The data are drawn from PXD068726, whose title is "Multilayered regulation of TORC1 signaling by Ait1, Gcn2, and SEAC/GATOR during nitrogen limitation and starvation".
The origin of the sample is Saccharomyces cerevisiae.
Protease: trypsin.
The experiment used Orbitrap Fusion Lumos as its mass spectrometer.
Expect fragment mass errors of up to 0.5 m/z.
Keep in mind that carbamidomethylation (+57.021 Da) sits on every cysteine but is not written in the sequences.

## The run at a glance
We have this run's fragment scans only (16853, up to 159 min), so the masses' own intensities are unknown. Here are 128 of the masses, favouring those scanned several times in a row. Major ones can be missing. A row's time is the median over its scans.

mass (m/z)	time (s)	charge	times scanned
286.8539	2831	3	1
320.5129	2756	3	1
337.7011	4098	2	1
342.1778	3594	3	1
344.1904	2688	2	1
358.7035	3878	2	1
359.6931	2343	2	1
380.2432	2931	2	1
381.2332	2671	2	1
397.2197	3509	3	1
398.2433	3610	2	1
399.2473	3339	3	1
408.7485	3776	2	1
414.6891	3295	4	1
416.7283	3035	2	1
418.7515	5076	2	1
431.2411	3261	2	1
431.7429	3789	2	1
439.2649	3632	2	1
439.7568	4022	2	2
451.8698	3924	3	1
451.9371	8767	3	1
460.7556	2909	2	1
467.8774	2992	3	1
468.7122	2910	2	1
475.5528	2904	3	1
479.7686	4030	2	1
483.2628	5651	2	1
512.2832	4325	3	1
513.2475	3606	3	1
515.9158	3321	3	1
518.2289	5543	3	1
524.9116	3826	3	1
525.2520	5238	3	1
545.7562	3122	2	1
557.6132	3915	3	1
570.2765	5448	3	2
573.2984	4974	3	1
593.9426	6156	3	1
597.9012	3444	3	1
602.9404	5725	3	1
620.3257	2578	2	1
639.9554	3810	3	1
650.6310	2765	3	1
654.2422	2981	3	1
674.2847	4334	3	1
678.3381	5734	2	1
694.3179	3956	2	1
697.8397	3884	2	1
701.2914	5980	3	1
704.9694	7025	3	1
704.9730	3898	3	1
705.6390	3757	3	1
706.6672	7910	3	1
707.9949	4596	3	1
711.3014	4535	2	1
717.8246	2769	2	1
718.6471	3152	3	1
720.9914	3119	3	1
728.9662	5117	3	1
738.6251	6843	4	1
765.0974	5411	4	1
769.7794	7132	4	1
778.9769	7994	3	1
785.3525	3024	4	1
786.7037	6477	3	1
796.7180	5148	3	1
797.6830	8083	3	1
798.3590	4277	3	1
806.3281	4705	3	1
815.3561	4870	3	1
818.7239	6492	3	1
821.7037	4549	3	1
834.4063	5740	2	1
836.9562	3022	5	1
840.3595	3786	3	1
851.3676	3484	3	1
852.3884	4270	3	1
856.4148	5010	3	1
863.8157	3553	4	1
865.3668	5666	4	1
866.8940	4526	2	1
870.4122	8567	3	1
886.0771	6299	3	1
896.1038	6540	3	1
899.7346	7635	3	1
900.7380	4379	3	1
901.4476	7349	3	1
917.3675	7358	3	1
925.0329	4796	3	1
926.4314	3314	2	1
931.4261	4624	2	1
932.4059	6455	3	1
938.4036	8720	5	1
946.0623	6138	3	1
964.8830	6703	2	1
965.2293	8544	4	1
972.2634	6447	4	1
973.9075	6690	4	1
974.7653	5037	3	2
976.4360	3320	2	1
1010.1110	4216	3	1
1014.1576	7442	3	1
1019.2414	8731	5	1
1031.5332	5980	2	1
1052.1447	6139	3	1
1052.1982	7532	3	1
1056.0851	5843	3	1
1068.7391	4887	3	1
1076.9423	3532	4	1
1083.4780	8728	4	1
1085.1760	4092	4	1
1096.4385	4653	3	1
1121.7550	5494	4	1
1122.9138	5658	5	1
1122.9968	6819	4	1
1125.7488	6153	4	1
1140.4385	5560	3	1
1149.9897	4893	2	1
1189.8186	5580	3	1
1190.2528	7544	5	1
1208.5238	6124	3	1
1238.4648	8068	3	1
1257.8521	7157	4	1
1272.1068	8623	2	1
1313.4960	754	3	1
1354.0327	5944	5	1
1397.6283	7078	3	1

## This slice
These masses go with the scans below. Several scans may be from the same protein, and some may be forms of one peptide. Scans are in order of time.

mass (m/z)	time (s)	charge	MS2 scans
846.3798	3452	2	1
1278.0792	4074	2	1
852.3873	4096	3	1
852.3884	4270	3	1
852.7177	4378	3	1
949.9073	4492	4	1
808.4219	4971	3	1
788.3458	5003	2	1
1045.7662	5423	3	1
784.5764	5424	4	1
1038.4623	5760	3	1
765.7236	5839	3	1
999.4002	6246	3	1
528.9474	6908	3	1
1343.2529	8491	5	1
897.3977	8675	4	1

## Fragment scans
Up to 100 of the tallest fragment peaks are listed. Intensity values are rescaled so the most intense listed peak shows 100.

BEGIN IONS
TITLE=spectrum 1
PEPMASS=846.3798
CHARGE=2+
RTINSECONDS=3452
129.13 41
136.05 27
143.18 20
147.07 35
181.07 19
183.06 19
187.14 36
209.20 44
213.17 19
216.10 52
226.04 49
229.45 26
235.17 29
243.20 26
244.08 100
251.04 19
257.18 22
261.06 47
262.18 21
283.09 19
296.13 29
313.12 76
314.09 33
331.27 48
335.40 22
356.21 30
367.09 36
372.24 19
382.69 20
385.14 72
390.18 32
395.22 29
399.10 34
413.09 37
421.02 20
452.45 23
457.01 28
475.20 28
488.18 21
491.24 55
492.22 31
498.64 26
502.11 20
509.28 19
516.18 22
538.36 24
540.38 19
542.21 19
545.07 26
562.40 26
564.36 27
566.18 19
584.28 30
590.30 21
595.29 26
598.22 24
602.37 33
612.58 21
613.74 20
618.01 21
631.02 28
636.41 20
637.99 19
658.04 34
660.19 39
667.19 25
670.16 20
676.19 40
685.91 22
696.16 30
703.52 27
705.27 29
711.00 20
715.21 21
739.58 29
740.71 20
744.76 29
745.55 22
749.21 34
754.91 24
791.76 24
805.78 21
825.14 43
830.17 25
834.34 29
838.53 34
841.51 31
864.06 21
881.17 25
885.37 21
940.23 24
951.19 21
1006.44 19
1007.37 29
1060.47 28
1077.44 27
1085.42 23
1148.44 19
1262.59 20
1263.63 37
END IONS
Likeliest peptide: QDSVANNEEDVTENK
Confidence in the match: very strong
Protein: Conserved oligomeric Golgi complex subunit 8 (COG8, Q04632)
Interpreted peaks:
y1-H2O+	129.13
y1+	147.07
a2+	216.10
b2-H2O+	226.04
b2+	244.08
y2+	261.06
b3-H2O+	313.12
y3+	390.18
b4-NH3+	413.09
y4+	491.24
y5+	590.30
b6-NH3+	598.22
y6+	705.27
y7+	834.34
y9-NH3+	1060.47
y9+	1077.44
b10-NH3+	1085.42
y11+	1262.59

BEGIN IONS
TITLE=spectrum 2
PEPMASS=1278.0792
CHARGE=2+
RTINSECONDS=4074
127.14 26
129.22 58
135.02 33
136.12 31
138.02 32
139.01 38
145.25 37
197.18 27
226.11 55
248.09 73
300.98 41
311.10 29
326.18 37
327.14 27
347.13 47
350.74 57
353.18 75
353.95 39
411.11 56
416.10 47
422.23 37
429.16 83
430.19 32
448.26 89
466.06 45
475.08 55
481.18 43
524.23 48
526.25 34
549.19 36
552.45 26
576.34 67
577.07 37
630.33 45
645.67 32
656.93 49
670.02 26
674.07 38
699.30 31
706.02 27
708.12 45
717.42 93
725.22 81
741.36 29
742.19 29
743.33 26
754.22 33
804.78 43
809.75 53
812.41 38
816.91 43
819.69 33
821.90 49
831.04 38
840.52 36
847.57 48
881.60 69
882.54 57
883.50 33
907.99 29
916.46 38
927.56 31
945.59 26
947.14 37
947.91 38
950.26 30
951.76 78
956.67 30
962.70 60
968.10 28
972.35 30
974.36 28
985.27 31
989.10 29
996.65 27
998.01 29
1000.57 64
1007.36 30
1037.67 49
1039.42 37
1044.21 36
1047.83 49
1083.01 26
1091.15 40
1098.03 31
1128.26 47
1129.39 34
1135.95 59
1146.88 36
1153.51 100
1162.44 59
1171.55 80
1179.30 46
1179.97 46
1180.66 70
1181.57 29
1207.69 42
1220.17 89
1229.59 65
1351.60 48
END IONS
Likeliest peptide: DGKKSNLSS[Phospho]PSSASSSAS[Phospho]PATTVTK
Confidence in the match: very weak
Other possibilities: DGKKSNLS[Phospho]SPSSASSSAS[Phospho]PATTVTK (very weak); DGKKSNLS[Phospho]S[Phospho]PSSASSSASPATTVTK (very weak); DGKKSNLSS[Phospho]PSSASS[Phospho]SASPATTVTK (very weak)
Protein: Post-transcriptional regulator MKT1 (MKT1, P40850), if the peptide is right
Interpreted peaks under the best match:
y2+	248.09
b3+	300.98
y3+	347.13
b4+	429.16
b4+ iso1	430.19
y4+	448.26
y5+	549.19
b6+	630.33
y7+	717.42
b8-H2O+	812.41
b10-H3PO4+	996.65

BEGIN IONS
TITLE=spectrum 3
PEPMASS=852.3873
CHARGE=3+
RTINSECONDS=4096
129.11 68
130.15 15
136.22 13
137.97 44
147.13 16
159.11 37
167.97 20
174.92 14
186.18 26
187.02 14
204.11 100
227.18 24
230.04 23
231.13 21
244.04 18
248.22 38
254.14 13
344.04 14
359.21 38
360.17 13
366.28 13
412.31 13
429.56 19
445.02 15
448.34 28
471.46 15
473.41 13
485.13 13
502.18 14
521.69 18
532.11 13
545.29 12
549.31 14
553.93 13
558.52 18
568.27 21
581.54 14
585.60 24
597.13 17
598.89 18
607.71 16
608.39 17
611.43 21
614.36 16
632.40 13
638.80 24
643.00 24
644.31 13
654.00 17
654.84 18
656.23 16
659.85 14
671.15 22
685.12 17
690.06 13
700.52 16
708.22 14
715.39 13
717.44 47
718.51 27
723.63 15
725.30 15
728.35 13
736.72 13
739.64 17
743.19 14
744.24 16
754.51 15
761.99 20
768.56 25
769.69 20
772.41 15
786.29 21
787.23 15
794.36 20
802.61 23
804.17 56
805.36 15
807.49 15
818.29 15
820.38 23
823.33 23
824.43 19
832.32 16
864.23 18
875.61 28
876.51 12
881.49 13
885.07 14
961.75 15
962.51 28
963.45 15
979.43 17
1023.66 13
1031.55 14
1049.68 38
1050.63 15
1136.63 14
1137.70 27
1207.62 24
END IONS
Likeliest peptide: DGKKS[Phospho]NLSS[Phospho]PSSASSSASPATTVTK
Confidence in the match: weak
Other possibilities: DGKKS[Phospho]NLS[Phospho]SPSSASSSASPATTVTK (very weak); DGKKSNLS[Phospho]S[Phospho]PSSASSSASPATTVTK (very weak); DGKKS[Phospho]NLSSPSS[Phospho]ASSSASPATTVTK (very weak)
Protein: Post-transcriptional regulator MKT1 (MKT1, P40850)
Interpreted peaks under the best match:
y1-H2O+	129.11
y1+	147.13
y2+	248.22
y7++	359.21
b7++ or b4-NH3+	412.31
y4+	448.34
y5+	549.31
y7+	717.44
y7+ iso1	718.51
b24+++	804.17
b7+ or y17++	823.33
y9+	875.61
y10+	962.51
y10+ iso1	963.45
b9-H3PO4+	979.43
y11-H2O+	1031.55
y11+	1049.68
y11+ iso1	1050.63
y12+	1136.63
y13+	1207.62

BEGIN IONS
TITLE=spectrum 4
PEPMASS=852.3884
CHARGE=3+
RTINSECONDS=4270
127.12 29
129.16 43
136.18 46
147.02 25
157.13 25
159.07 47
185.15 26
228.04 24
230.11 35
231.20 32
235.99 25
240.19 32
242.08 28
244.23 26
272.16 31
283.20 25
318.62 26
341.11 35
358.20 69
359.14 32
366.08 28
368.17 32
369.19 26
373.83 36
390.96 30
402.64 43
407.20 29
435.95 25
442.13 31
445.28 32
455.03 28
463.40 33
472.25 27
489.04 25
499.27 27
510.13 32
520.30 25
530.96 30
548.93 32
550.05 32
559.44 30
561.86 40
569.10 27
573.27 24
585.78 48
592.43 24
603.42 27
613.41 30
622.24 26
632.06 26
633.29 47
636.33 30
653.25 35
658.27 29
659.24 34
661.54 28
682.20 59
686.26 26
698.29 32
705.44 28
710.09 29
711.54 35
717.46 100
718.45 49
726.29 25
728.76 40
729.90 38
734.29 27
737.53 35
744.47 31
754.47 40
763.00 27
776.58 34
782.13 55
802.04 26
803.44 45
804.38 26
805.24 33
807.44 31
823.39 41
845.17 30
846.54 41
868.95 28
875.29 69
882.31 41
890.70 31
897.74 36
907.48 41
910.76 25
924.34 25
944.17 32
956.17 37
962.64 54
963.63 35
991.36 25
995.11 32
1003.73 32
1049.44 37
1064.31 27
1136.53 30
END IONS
Likeliest peptide: DGKKSNLS[Phospho]S[Phospho]PSSASSSASPATTVTK
Confidence in the match: very weak
Other possibilities: DGKKSNLSS[Phospho]PS[Phospho]SASSSASPATTVTK (very weak); DGKKS[Phospho]NLSS[Phospho]PSSASSSASPATTVTK (very weak); DGKKSNLSS[Phospho]PSS[Phospho]ASSSASPATTVTK (very weak)
Protein: Post-transcriptional regulator MKT1 (MKT1, P40850), if the peptide is right
Interpreted peaks under the best match:
y1+	147.02
b3-H2O+	283.20
b5-NH3+ or b15-H3PO4+++	499.27
y12++	569.10
b13-H3PO4++	661.54
y7+	717.46
y7+ iso1	718.45
b7-NH3+	726.29
y17++	823.39
p-H2O+++	846.54
y9+	875.29
y10+	962.64
y11+	1049.44
y21++	1064.31
y12+	1136.53

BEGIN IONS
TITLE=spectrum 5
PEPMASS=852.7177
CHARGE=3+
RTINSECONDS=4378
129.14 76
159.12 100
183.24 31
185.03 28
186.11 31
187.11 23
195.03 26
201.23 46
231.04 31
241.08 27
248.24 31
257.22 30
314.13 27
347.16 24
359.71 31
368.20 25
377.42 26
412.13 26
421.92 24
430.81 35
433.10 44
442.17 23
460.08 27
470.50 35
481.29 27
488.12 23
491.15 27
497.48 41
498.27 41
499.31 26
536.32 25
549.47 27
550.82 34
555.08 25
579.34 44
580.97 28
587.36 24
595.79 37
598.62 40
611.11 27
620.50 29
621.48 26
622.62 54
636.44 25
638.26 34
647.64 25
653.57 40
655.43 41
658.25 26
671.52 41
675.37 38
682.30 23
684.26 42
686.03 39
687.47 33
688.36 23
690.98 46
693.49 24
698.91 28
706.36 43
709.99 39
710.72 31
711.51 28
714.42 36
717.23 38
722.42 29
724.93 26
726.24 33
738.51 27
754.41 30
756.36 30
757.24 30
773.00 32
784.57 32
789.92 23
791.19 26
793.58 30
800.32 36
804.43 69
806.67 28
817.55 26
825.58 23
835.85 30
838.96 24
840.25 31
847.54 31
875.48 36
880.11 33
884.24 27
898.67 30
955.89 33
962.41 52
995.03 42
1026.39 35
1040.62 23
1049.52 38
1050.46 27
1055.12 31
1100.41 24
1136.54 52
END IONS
Likeliest peptide: DGKKS[Phospho]N[Deamidated]LS[Phospho]SPSSASSSASPATTVTK
Confidence in the match: strong
Protein: Post-transcriptional regulator MKT1 (MKT1, P40850)
Interpreted peaks:
y2+	248.24
y3+	347.16
b4-NH3+	412.13
y14++	647.64
b12++	675.37
b13++	710.72
y7+	717.23
b14++	754.41
y8+	804.43
y9+	875.48
y10+	962.41
y11+	1049.52
y11+ iso1	1050.46
b21++	1055.12
y12+	1136.54

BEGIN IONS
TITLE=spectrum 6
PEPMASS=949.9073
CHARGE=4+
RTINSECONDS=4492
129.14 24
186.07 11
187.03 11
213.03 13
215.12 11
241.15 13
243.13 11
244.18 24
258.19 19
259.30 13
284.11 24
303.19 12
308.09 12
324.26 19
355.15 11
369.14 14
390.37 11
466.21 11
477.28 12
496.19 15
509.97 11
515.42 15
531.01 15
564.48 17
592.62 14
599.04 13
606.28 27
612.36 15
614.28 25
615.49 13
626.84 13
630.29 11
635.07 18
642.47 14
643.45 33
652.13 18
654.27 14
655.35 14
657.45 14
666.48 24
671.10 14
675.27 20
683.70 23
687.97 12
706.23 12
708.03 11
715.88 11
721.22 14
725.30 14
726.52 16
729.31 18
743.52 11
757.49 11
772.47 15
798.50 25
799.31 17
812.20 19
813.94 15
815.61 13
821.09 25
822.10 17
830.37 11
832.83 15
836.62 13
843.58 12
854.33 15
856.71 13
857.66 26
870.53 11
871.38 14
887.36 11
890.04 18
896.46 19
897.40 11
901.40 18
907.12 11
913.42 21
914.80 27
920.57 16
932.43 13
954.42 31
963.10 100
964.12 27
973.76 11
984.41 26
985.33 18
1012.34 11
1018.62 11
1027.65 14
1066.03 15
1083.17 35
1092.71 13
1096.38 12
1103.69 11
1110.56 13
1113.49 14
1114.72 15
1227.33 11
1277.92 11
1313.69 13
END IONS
Likeliest peptide: QGNNEETDKETGVIEEPDAVN[Deamidated]DAEEADS[Phospho]DHSSRK
Confidence in the match: moderate
Other possibilities: QGNNEETDKETGVIEEPDAVNDAEEADS[Phospho]DHSSRK via the M+1 peak (very weak)
Protein: THO complex subunit MFT1 (MFT1, P33441)
Interpreted peaks under the best match:
b2+	186.07
y2+	303.19
y3+	390.37
y4+	477.28
y5+	614.28
y6+	729.31
b16++	887.36
y7+	896.46
y7+ iso1	897.40
y8-H3PO4+	913.42
y9-H3PO4+ or b18-H2O++	984.41
y18++	1012.34
y10-H3PO4+	1113.49

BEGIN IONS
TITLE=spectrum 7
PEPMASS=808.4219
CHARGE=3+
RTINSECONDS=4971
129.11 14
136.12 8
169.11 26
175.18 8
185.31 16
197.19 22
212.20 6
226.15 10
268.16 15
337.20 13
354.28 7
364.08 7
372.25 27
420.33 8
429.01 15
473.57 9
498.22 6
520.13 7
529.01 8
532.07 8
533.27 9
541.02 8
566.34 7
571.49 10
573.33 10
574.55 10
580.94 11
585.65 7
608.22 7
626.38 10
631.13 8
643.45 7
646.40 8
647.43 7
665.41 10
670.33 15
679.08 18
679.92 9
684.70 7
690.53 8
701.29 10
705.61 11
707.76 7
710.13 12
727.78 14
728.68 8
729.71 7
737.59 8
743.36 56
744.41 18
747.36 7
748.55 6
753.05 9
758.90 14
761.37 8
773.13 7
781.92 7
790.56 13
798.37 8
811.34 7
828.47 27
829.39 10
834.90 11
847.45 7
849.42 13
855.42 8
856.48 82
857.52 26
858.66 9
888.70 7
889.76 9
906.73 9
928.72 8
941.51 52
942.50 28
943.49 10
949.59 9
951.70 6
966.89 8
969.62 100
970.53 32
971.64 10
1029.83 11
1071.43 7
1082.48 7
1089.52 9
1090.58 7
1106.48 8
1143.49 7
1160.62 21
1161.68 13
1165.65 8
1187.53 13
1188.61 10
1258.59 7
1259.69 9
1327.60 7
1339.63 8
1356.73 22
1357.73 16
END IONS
Likeliest peptide: RNQSSLGLIPVASATS[Phospho]NTSSPKK
Confidence in the match: weak
Other possibilities: RNQSSLGLIPVAS[Phospho]ATSNTSSPKK (very weak); RNQSSLGLIPVASAT[Phospho]SNTSSPKK (very weak); RNQSSLGLIPVASATSNTSS[Phospho]PKK (very weak)
Protein: Vacuolar membrane protein YNL058C (YNL058C, P53947) (or a close relative)
Interpreted peaks under the best match:
a1+ or y1-H2O+	129.11
b2++	136.12
y3-H2O+	354.28
y3+	372.25
b8++	429.01
b5+	573.33
y12-H3PO4++	580.94
y14-H3PO4++ or y13++	679.08
y14++	727.78
b7+	743.36
y7+	761.37
a8+	828.47
b8+	856.48
b8+ iso1	857.52
a9+	941.51
y19++ or b9+	969.62
y10-H2O+	1082.48
y11-H3PO4+	1089.52
y12-H3PO4+	1160.62
y12-H3PO4+ iso1	1161.68
b11+	1165.65
y11+	1187.53
y11+ iso1	1188.61
y12+	1258.59
y13-H3PO4+	1259.69
y13-H2O+	1339.63
y14-H3PO4+	1356.73

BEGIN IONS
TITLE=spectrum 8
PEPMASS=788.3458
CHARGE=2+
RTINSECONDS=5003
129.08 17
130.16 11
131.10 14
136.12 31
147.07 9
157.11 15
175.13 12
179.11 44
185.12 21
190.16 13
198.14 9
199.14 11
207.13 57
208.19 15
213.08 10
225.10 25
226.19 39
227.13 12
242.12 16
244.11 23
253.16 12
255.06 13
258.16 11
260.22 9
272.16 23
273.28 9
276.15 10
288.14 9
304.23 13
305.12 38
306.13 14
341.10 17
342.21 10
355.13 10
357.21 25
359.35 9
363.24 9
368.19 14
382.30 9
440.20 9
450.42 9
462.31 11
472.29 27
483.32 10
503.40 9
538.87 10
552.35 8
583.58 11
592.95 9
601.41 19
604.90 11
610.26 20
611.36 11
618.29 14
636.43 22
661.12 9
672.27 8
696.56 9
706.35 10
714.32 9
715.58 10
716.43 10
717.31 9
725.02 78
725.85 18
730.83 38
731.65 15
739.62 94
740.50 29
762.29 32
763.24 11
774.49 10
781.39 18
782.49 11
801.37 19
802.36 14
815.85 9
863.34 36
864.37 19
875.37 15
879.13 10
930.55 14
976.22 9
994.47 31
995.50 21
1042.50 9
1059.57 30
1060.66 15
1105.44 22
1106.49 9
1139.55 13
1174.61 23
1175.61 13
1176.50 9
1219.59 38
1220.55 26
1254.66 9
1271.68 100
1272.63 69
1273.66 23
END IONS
Likeliest peptide: S[Phospho]HPDEESLESLPR
Confidence in the match: very strong
Protein: Probable serine/threonine-protein kinase KKQ8 (KKQ8, P36004)
Interpreted peaks:
y1-H2O+	157.11
y1+	175.13
b2-H3PO4+	207.13
y2+	272.16
b3-H3PO4+	304.23
b2+	305.12
y4+	472.29
y5+	601.41
a5+	618.29
y11++	636.43
y6+	714.32
p-H3PO4++	739.62
y7+	801.37
y8+	930.55
y9-NH3+	1042.50
y9+	1059.57
y9+ iso1	1060.66
y10+	1174.61
y10+ iso1	1175.61
y11-NH3+	1254.66
y11+	1271.68
y11+ iso1	1272.63

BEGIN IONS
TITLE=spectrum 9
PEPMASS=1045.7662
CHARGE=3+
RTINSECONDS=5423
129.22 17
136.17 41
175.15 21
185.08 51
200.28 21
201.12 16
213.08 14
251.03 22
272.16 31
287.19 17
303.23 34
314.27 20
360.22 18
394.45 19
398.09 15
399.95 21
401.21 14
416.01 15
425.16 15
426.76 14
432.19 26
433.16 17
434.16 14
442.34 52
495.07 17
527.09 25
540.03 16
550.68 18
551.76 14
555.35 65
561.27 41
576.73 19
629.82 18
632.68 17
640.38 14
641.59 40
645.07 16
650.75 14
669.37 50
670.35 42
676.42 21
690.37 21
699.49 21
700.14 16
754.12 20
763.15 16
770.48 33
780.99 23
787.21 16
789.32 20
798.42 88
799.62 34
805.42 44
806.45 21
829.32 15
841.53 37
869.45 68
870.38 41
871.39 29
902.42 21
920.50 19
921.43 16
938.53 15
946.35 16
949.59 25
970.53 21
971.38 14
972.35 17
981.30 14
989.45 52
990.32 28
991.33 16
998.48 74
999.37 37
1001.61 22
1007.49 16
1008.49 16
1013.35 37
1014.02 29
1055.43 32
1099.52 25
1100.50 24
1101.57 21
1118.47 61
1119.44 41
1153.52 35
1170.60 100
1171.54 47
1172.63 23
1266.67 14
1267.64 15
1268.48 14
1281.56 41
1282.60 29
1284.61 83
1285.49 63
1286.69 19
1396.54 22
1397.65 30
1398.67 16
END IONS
Likeliest peptide: RDGLLNEAEGDNIDEDYES[Phospho]DEDEERK
Confidence in the match: very strong
Protein: THO complex subunit MFT1 (MFT1, P33441)
Interpreted peaks:
imm Y	136.17
b2+	272.16
y2+	303.23
b7++	399.95
y3+	432.19
b4+	442.34
b5+	555.35
y4+	561.27
b6+	669.37
y5+	676.42
y10++ or b13-H2O++	690.37
b13++	699.49
b7+	798.42
y6+	805.42
y6+ iso1	806.45
b8+	869.45
b8+ iso1	870.38
y7-H2O+	902.42
y7+	920.50
a9+	970.53
y8-H3PO4+	989.45
y8-H3PO4+ iso1	990.32
b9+	998.48
b9+ iso1	999.37
p-H3PO4+++	1013.35
b10+	1055.43
b19-H2O++	1099.52
y9-H3PO4+	1118.47
y9-H3PO4+ iso1	1119.44
b11-NH3+	1153.52
b11+	1170.60
b11+ iso1	1171.54
y10-H3PO4+	1281.56
y10-H3PO4+ iso1	1282.60
b12+	1284.61
b12+ iso1	1285.49
y11-H3PO4+	1396.54
b13+	1397.65
b13+ iso1	1398.67

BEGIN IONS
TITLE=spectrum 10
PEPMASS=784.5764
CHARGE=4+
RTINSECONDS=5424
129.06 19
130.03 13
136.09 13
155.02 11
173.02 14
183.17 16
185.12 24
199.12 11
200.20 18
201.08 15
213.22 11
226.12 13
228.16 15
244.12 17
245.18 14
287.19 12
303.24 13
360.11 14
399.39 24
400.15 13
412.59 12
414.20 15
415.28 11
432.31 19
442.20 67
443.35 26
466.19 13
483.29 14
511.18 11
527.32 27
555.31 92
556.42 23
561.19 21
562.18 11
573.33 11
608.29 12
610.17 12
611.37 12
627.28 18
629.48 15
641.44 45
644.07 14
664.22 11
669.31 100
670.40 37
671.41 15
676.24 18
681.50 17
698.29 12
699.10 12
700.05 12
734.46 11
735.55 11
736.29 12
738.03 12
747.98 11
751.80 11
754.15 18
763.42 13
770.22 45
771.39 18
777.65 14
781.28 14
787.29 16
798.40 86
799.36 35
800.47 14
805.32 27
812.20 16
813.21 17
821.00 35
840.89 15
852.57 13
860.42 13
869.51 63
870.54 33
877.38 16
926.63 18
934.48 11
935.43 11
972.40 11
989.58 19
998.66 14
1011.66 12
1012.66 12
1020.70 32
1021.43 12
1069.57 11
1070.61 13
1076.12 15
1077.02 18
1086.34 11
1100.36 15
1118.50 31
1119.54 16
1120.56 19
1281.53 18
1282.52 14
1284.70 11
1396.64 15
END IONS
Same neutral mass as scan 9, in a different charge state and at about the same time. Shared peaks include that scan's b6+, b7+, b8+, y2+, y3+, y4+, y5+ and y6+.
Likeliest peptide: RDGLLNEAEGDNIDEDYES[Phospho]DEDEERK
Confidence in the match: very strong
Protein: THO complex subunit MFT1 (MFT1, P33441)
Interpreted peaks:
a1+ or y1-H2O+	129.06
imm Y	136.09
a2+	244.12
y2+	303.24
y3-H2O+ or a4+	414.20
y3+	432.31
b4+	442.20
b4+ iso1	443.35
a5+	527.32
b5+	555.31
b5+ iso1	556.42
y4+	561.19
y10-H3PO4++ or a6+	641.44
b6+	669.31
b6+ iso1	670.40
y5+	676.24
b14-H2O++ or y11++	747.98
y6-H2O+	787.29
b7+	798.40
b7+ iso1	799.36
y6+	805.32
y13-H3PO4++ or b15++	821.00
b8+	869.51
b8+ iso1	870.54
y15-H3PO4++	934.48
y17-H3PO4++	1020.70
y17++	1069.57
y9-H3PO4+	1118.50
y9-H3PO4+ iso1	1119.54
y19-H3PO4++	1120.56
y10-H3PO4+	1281.53
y10-H3PO4+ iso1	1282.52

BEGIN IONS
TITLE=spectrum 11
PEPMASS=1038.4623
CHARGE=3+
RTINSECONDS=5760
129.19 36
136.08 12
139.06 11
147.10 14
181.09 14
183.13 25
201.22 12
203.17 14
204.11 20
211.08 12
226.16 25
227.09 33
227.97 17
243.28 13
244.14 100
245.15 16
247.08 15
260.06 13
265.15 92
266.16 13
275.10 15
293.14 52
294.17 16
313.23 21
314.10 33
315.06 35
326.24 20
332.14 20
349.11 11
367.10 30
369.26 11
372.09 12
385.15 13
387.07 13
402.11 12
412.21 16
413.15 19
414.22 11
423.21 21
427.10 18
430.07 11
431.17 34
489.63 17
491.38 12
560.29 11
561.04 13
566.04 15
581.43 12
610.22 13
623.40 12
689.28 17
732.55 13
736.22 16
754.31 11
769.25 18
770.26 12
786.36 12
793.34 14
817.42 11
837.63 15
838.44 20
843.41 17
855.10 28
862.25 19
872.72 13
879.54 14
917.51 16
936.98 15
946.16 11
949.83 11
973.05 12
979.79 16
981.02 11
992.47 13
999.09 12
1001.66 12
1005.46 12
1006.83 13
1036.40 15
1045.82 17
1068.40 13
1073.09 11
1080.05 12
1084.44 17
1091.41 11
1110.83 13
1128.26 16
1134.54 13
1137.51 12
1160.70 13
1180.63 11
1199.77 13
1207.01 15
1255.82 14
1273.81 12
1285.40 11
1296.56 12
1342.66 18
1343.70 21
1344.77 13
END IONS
Likeliest peptide: QDSVANNEEDVTENKS[Phospho]IEDVQEEVQGK
Confidence in the match: moderate
Other possibilities: QDSVANNEEDVT[Phospho]ENKSIEDVQEEVQGK (very weak); QDS[Phospho]VANNEEDVTENKSIEDVQEEVQGK (very weak)
Protein: Conserved oligomeric Golgi complex subunit 8 (COG8, Q04632)
Interpreted peaks under the best match:
y1-H2O+	129.19
y1+	147.10
y2+	204.11
b2-NH3+	227.09
b2+	244.14
y3-H2O+ or b3-NH3+	314.10
y3-NH3+	315.06
y3+	332.14
b4-H2O+	412.21
b4-NH3+ or y4-H2O+	413.15
b4+	430.07
y4+	431.17
y5+	560.29
y6+	689.28
y7+	817.42
b15++	837.63
b10-H2O+	1084.44
y10+	1160.70

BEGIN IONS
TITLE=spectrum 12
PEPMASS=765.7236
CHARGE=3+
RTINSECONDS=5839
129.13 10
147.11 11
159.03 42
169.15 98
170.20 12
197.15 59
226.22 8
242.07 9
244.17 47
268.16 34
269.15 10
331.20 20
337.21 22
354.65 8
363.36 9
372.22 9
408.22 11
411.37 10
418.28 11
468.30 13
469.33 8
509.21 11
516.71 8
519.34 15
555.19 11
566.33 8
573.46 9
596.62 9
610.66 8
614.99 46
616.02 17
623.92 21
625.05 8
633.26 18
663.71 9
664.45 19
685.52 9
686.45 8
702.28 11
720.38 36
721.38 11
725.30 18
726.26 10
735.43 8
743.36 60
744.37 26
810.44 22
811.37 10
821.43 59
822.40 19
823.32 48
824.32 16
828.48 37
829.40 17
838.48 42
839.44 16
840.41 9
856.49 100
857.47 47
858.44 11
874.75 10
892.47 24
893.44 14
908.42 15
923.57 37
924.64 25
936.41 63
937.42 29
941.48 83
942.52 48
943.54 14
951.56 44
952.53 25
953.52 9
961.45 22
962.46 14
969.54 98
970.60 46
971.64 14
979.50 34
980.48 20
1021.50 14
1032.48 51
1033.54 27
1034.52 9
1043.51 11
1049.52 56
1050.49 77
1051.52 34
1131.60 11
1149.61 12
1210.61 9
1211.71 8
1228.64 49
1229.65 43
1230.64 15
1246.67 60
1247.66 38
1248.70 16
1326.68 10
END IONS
Likeliest peptide: RNQSS[Phospho]LGLIPVASATSNTSSPK
Confidence in the match: weak
Other possibilities: RNQS[Phospho]SLGLIPVASATSNTSSPK (very weak); RNQSSLGLIPVAS[Phospho]ATSNTSSPK (very weak)
Protein: Vacuolar membrane protein YNL058C (YNL058C, P53947) (or a close relative)
Interpreted peaks under the best match:
a1+ or y1-H2O+	129.13
y1+	147.11
y2-H2O+	226.22
y2+	244.17
y3+	331.20
b7-H3PO4++	363.36
y8++	411.37
y4+	418.28
y5+	519.34
b5-H3PO4+	555.19
y6+	633.26
b13++ or y7-H2O+	702.28
y7+	720.38
y7+ iso1	721.38
b7-H3PO4+	725.30
b7-H3PO4+ iso1	726.26
y8+	821.43
y8+ iso1	822.40
b7+	823.32
b7+ iso1	824.32
b8-H3PO4+	838.48
b8-H3PO4+ iso1	839.44
y18-H3PO4++	856.49
y9+	892.47
y9+ iso1	893.44
a8+	908.42
b8+	936.41
b8+ iso1	937.42
b9-H3PO4+	951.56
b9-H3PO4+ iso1	952.53
y10-H2O+	961.45
y10+	979.50
y10+ iso1	980.48
a9+ or y21-H3PO4++	1021.50
b9+	1049.52
y11+	1050.49
y11+ iso1	1051.52
y12-H2O+	1131.60
y12+	1149.61
y13+	1246.67
y13+ iso1	1247.66

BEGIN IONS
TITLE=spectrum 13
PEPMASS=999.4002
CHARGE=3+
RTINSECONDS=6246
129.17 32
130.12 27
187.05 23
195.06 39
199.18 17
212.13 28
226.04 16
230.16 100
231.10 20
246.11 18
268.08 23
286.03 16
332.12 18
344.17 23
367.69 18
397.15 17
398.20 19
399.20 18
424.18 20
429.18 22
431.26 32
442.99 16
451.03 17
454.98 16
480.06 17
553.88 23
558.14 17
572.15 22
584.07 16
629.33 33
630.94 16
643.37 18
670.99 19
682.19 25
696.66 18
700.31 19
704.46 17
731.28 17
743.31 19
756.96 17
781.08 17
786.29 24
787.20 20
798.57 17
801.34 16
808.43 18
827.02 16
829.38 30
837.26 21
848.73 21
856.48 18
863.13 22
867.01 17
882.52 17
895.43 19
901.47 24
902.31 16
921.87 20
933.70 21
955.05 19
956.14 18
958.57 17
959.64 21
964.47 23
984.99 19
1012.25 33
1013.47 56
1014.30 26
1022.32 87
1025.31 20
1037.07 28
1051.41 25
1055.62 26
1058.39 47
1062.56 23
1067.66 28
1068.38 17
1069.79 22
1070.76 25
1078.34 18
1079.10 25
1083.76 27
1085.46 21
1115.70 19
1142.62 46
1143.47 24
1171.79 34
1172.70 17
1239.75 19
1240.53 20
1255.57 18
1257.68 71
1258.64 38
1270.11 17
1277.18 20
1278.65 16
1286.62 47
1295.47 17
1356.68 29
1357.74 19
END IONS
Likeliest peptide: TQNDGEIDS[Phospho]DEEEVDS[Phospho]DEERIGQVK
Confidence in the match: very strong
Protein: Transcription elongation factor 1 (ELF1, P36053)
Interpreted peaks:
y1-H2O+	129.17
b2-H2O+	212.13
b2+	230.16
y2+	246.11
b3+	344.17
y4+	431.26
y11-H3PO4++	629.33
y6+	700.31
y7+	829.38
y8+	958.57
y17-H3PO4++	1013.47
b9-H2O+	1022.32
y17++	1062.56
y10-H3PO4+	1142.62
y10-H3PO4+ iso1	1143.47
y10+	1240.53
y11-H3PO4+	1257.68
y11-H3PO4+ iso1	1258.64
y12-H3PO4+	1356.68
y12-H3PO4+ iso1	1357.74

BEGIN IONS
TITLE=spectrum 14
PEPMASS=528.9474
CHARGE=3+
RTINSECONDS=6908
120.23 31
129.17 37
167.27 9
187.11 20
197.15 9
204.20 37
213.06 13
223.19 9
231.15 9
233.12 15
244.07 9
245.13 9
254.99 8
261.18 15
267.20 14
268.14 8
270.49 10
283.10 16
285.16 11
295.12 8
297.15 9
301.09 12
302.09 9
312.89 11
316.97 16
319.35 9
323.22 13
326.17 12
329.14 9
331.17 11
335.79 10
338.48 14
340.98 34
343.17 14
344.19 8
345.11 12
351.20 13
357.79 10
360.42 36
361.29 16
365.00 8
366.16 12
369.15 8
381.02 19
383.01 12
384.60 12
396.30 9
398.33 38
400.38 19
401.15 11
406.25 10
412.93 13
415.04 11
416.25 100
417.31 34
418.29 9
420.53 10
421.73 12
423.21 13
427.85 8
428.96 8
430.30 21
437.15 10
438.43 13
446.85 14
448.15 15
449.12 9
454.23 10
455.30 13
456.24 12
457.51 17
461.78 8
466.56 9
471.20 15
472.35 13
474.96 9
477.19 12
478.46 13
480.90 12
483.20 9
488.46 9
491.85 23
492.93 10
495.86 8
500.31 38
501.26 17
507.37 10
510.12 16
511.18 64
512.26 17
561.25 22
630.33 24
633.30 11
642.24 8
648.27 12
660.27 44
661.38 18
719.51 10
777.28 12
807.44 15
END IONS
Likeliest peptide: not identified

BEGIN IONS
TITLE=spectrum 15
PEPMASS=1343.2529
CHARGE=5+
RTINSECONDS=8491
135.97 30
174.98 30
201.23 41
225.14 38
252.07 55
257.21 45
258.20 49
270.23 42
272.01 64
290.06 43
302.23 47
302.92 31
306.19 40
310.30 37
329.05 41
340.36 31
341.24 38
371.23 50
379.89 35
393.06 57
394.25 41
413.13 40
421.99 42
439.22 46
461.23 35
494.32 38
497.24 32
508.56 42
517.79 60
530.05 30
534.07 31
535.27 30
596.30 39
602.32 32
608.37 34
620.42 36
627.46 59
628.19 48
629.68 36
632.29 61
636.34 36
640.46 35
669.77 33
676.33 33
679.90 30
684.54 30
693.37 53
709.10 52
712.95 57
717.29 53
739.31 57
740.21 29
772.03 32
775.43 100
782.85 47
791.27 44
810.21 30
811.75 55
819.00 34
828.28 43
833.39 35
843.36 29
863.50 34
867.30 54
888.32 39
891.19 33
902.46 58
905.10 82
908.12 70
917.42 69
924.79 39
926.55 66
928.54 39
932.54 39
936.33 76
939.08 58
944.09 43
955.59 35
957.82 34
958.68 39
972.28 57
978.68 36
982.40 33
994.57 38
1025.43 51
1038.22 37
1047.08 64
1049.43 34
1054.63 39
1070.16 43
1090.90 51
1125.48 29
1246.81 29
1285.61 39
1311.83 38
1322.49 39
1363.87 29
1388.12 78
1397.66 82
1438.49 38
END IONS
Likeliest peptide: none found

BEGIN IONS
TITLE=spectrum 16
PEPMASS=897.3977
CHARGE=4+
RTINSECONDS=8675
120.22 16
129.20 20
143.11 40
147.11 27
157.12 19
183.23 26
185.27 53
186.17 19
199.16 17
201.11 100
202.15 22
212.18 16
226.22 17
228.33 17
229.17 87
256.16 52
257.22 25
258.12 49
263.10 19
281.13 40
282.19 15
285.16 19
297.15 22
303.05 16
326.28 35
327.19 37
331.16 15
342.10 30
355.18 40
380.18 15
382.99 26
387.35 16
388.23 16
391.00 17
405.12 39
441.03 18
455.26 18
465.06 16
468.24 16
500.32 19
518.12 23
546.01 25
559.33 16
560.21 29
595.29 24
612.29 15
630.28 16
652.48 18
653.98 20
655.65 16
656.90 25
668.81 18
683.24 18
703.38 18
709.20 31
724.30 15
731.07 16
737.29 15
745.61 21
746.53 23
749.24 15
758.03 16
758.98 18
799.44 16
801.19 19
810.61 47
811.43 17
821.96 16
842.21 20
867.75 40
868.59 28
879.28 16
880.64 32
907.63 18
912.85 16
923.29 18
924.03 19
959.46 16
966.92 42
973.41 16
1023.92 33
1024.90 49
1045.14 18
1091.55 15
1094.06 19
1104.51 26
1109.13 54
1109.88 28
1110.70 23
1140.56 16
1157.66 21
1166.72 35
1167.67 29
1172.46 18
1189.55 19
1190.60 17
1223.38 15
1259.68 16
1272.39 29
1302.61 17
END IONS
Likeliest peptide: DLLDFAGTNPLDGIDS[Phospho]QDEGEDAERNSNIEEK
Confidence in the match: very strong
Protein: Nucleolar complex protein 2 (NOC2, P39744)
Interpreted peaks:
y1+	147.11
a2+	201.11
b2+	229.17
b3+	342.10
y3+	405.12
y4+	518.12
y21+++ or y14++	810.61
y15++	867.75
y23+++	880.64
y18-H3PO4++	1023.92
y20-H3PO4++	1109.13
y21-H3PO4++	1166.72
y10-NH3+	1172.46
y10+	1189.55
y10+ iso1	1190.60
b12+ or y22++	1272.39

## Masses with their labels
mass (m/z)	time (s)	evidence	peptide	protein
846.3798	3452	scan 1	QDSVANNEEDVTENK	COG8
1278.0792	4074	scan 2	DGKKSNLSS[Phospho]PSSASSSAS[Phospho]PATTVTK (only a guess)	MKT1, if the peptide is right
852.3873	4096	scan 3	DGKKS[Phospho]NLSS[Phospho]PSSASSSASPATTVTK (site uncertain)	MKT1
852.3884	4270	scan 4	DGKKSNLS[Phospho]S[Phospho]PSSASSSASPATTVTK (only a guess)	MKT1, if the peptide is right
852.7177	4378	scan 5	DGKKS[Phospho]N[Deamidated]LS[Phospho]SPSSASSSASPATTVTK	MKT1
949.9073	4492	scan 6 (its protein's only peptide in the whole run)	QGNNEETDKETGVIEEPDAVN[Deamidated]DAEEADS[Phospho]DHSSRK (uncertain)	MFT1 (rests on one peptide)
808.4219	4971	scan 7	RNQSSLGLIPVASATS[Phospho]NTSSPKK (site uncertain)	YNL058C (or a close relative)
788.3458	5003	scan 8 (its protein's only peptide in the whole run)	S[Phospho]HPDEESLESLPR	KKQ8 (rests on one peptide)
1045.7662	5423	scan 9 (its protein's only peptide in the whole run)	RDGLLNEAEGDNIDEDYES[Phospho]DEDEERK	MFT1 (rests on one peptide)
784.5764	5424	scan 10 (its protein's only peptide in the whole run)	RDGLLNEAEGDNIDEDYES[Phospho]DEDEERK	MFT1 (rests on one peptide)
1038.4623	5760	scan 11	QDSVANNEEDVTENKS[Phospho]IEDVQEEVQGK (site uncertain)	COG8
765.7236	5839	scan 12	RNQSS[Phospho]LGLIPVASATSNTSSPK (site uncertain)	YNL058C (or a close relative)
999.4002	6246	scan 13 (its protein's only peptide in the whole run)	TQNDGEIDS[Phospho]DEEEVDS[Phospho]DEERIGQVK	ELF1 (rests on one peptide)
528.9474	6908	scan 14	unknown	-
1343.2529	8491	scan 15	unknown	-
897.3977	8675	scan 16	DLLDFAGTNPLDGIDS[Phospho]QDEGEDAERNSNIEEK	NOC2

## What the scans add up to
- Scans 1 and 11: 2 peptides of Conserved oligomeric Golgi complex subunit 8 (COG8, Q04632). These scans cover residues 395-421 of its 607 residues.
- Scans 6, 9 and 10: 2 peptides of THO complex subunit MFT1 (MFT1, P33441). These scans cover residues 248-273 and 341-374 of its 392 residues.
- Scans 7 and 12: 2 peptides of Vacuolar membrane protein YNL058C (YNL058C, P53947). These scans cover residues 273-295 of its 316 residues. Each could also come from a close relative.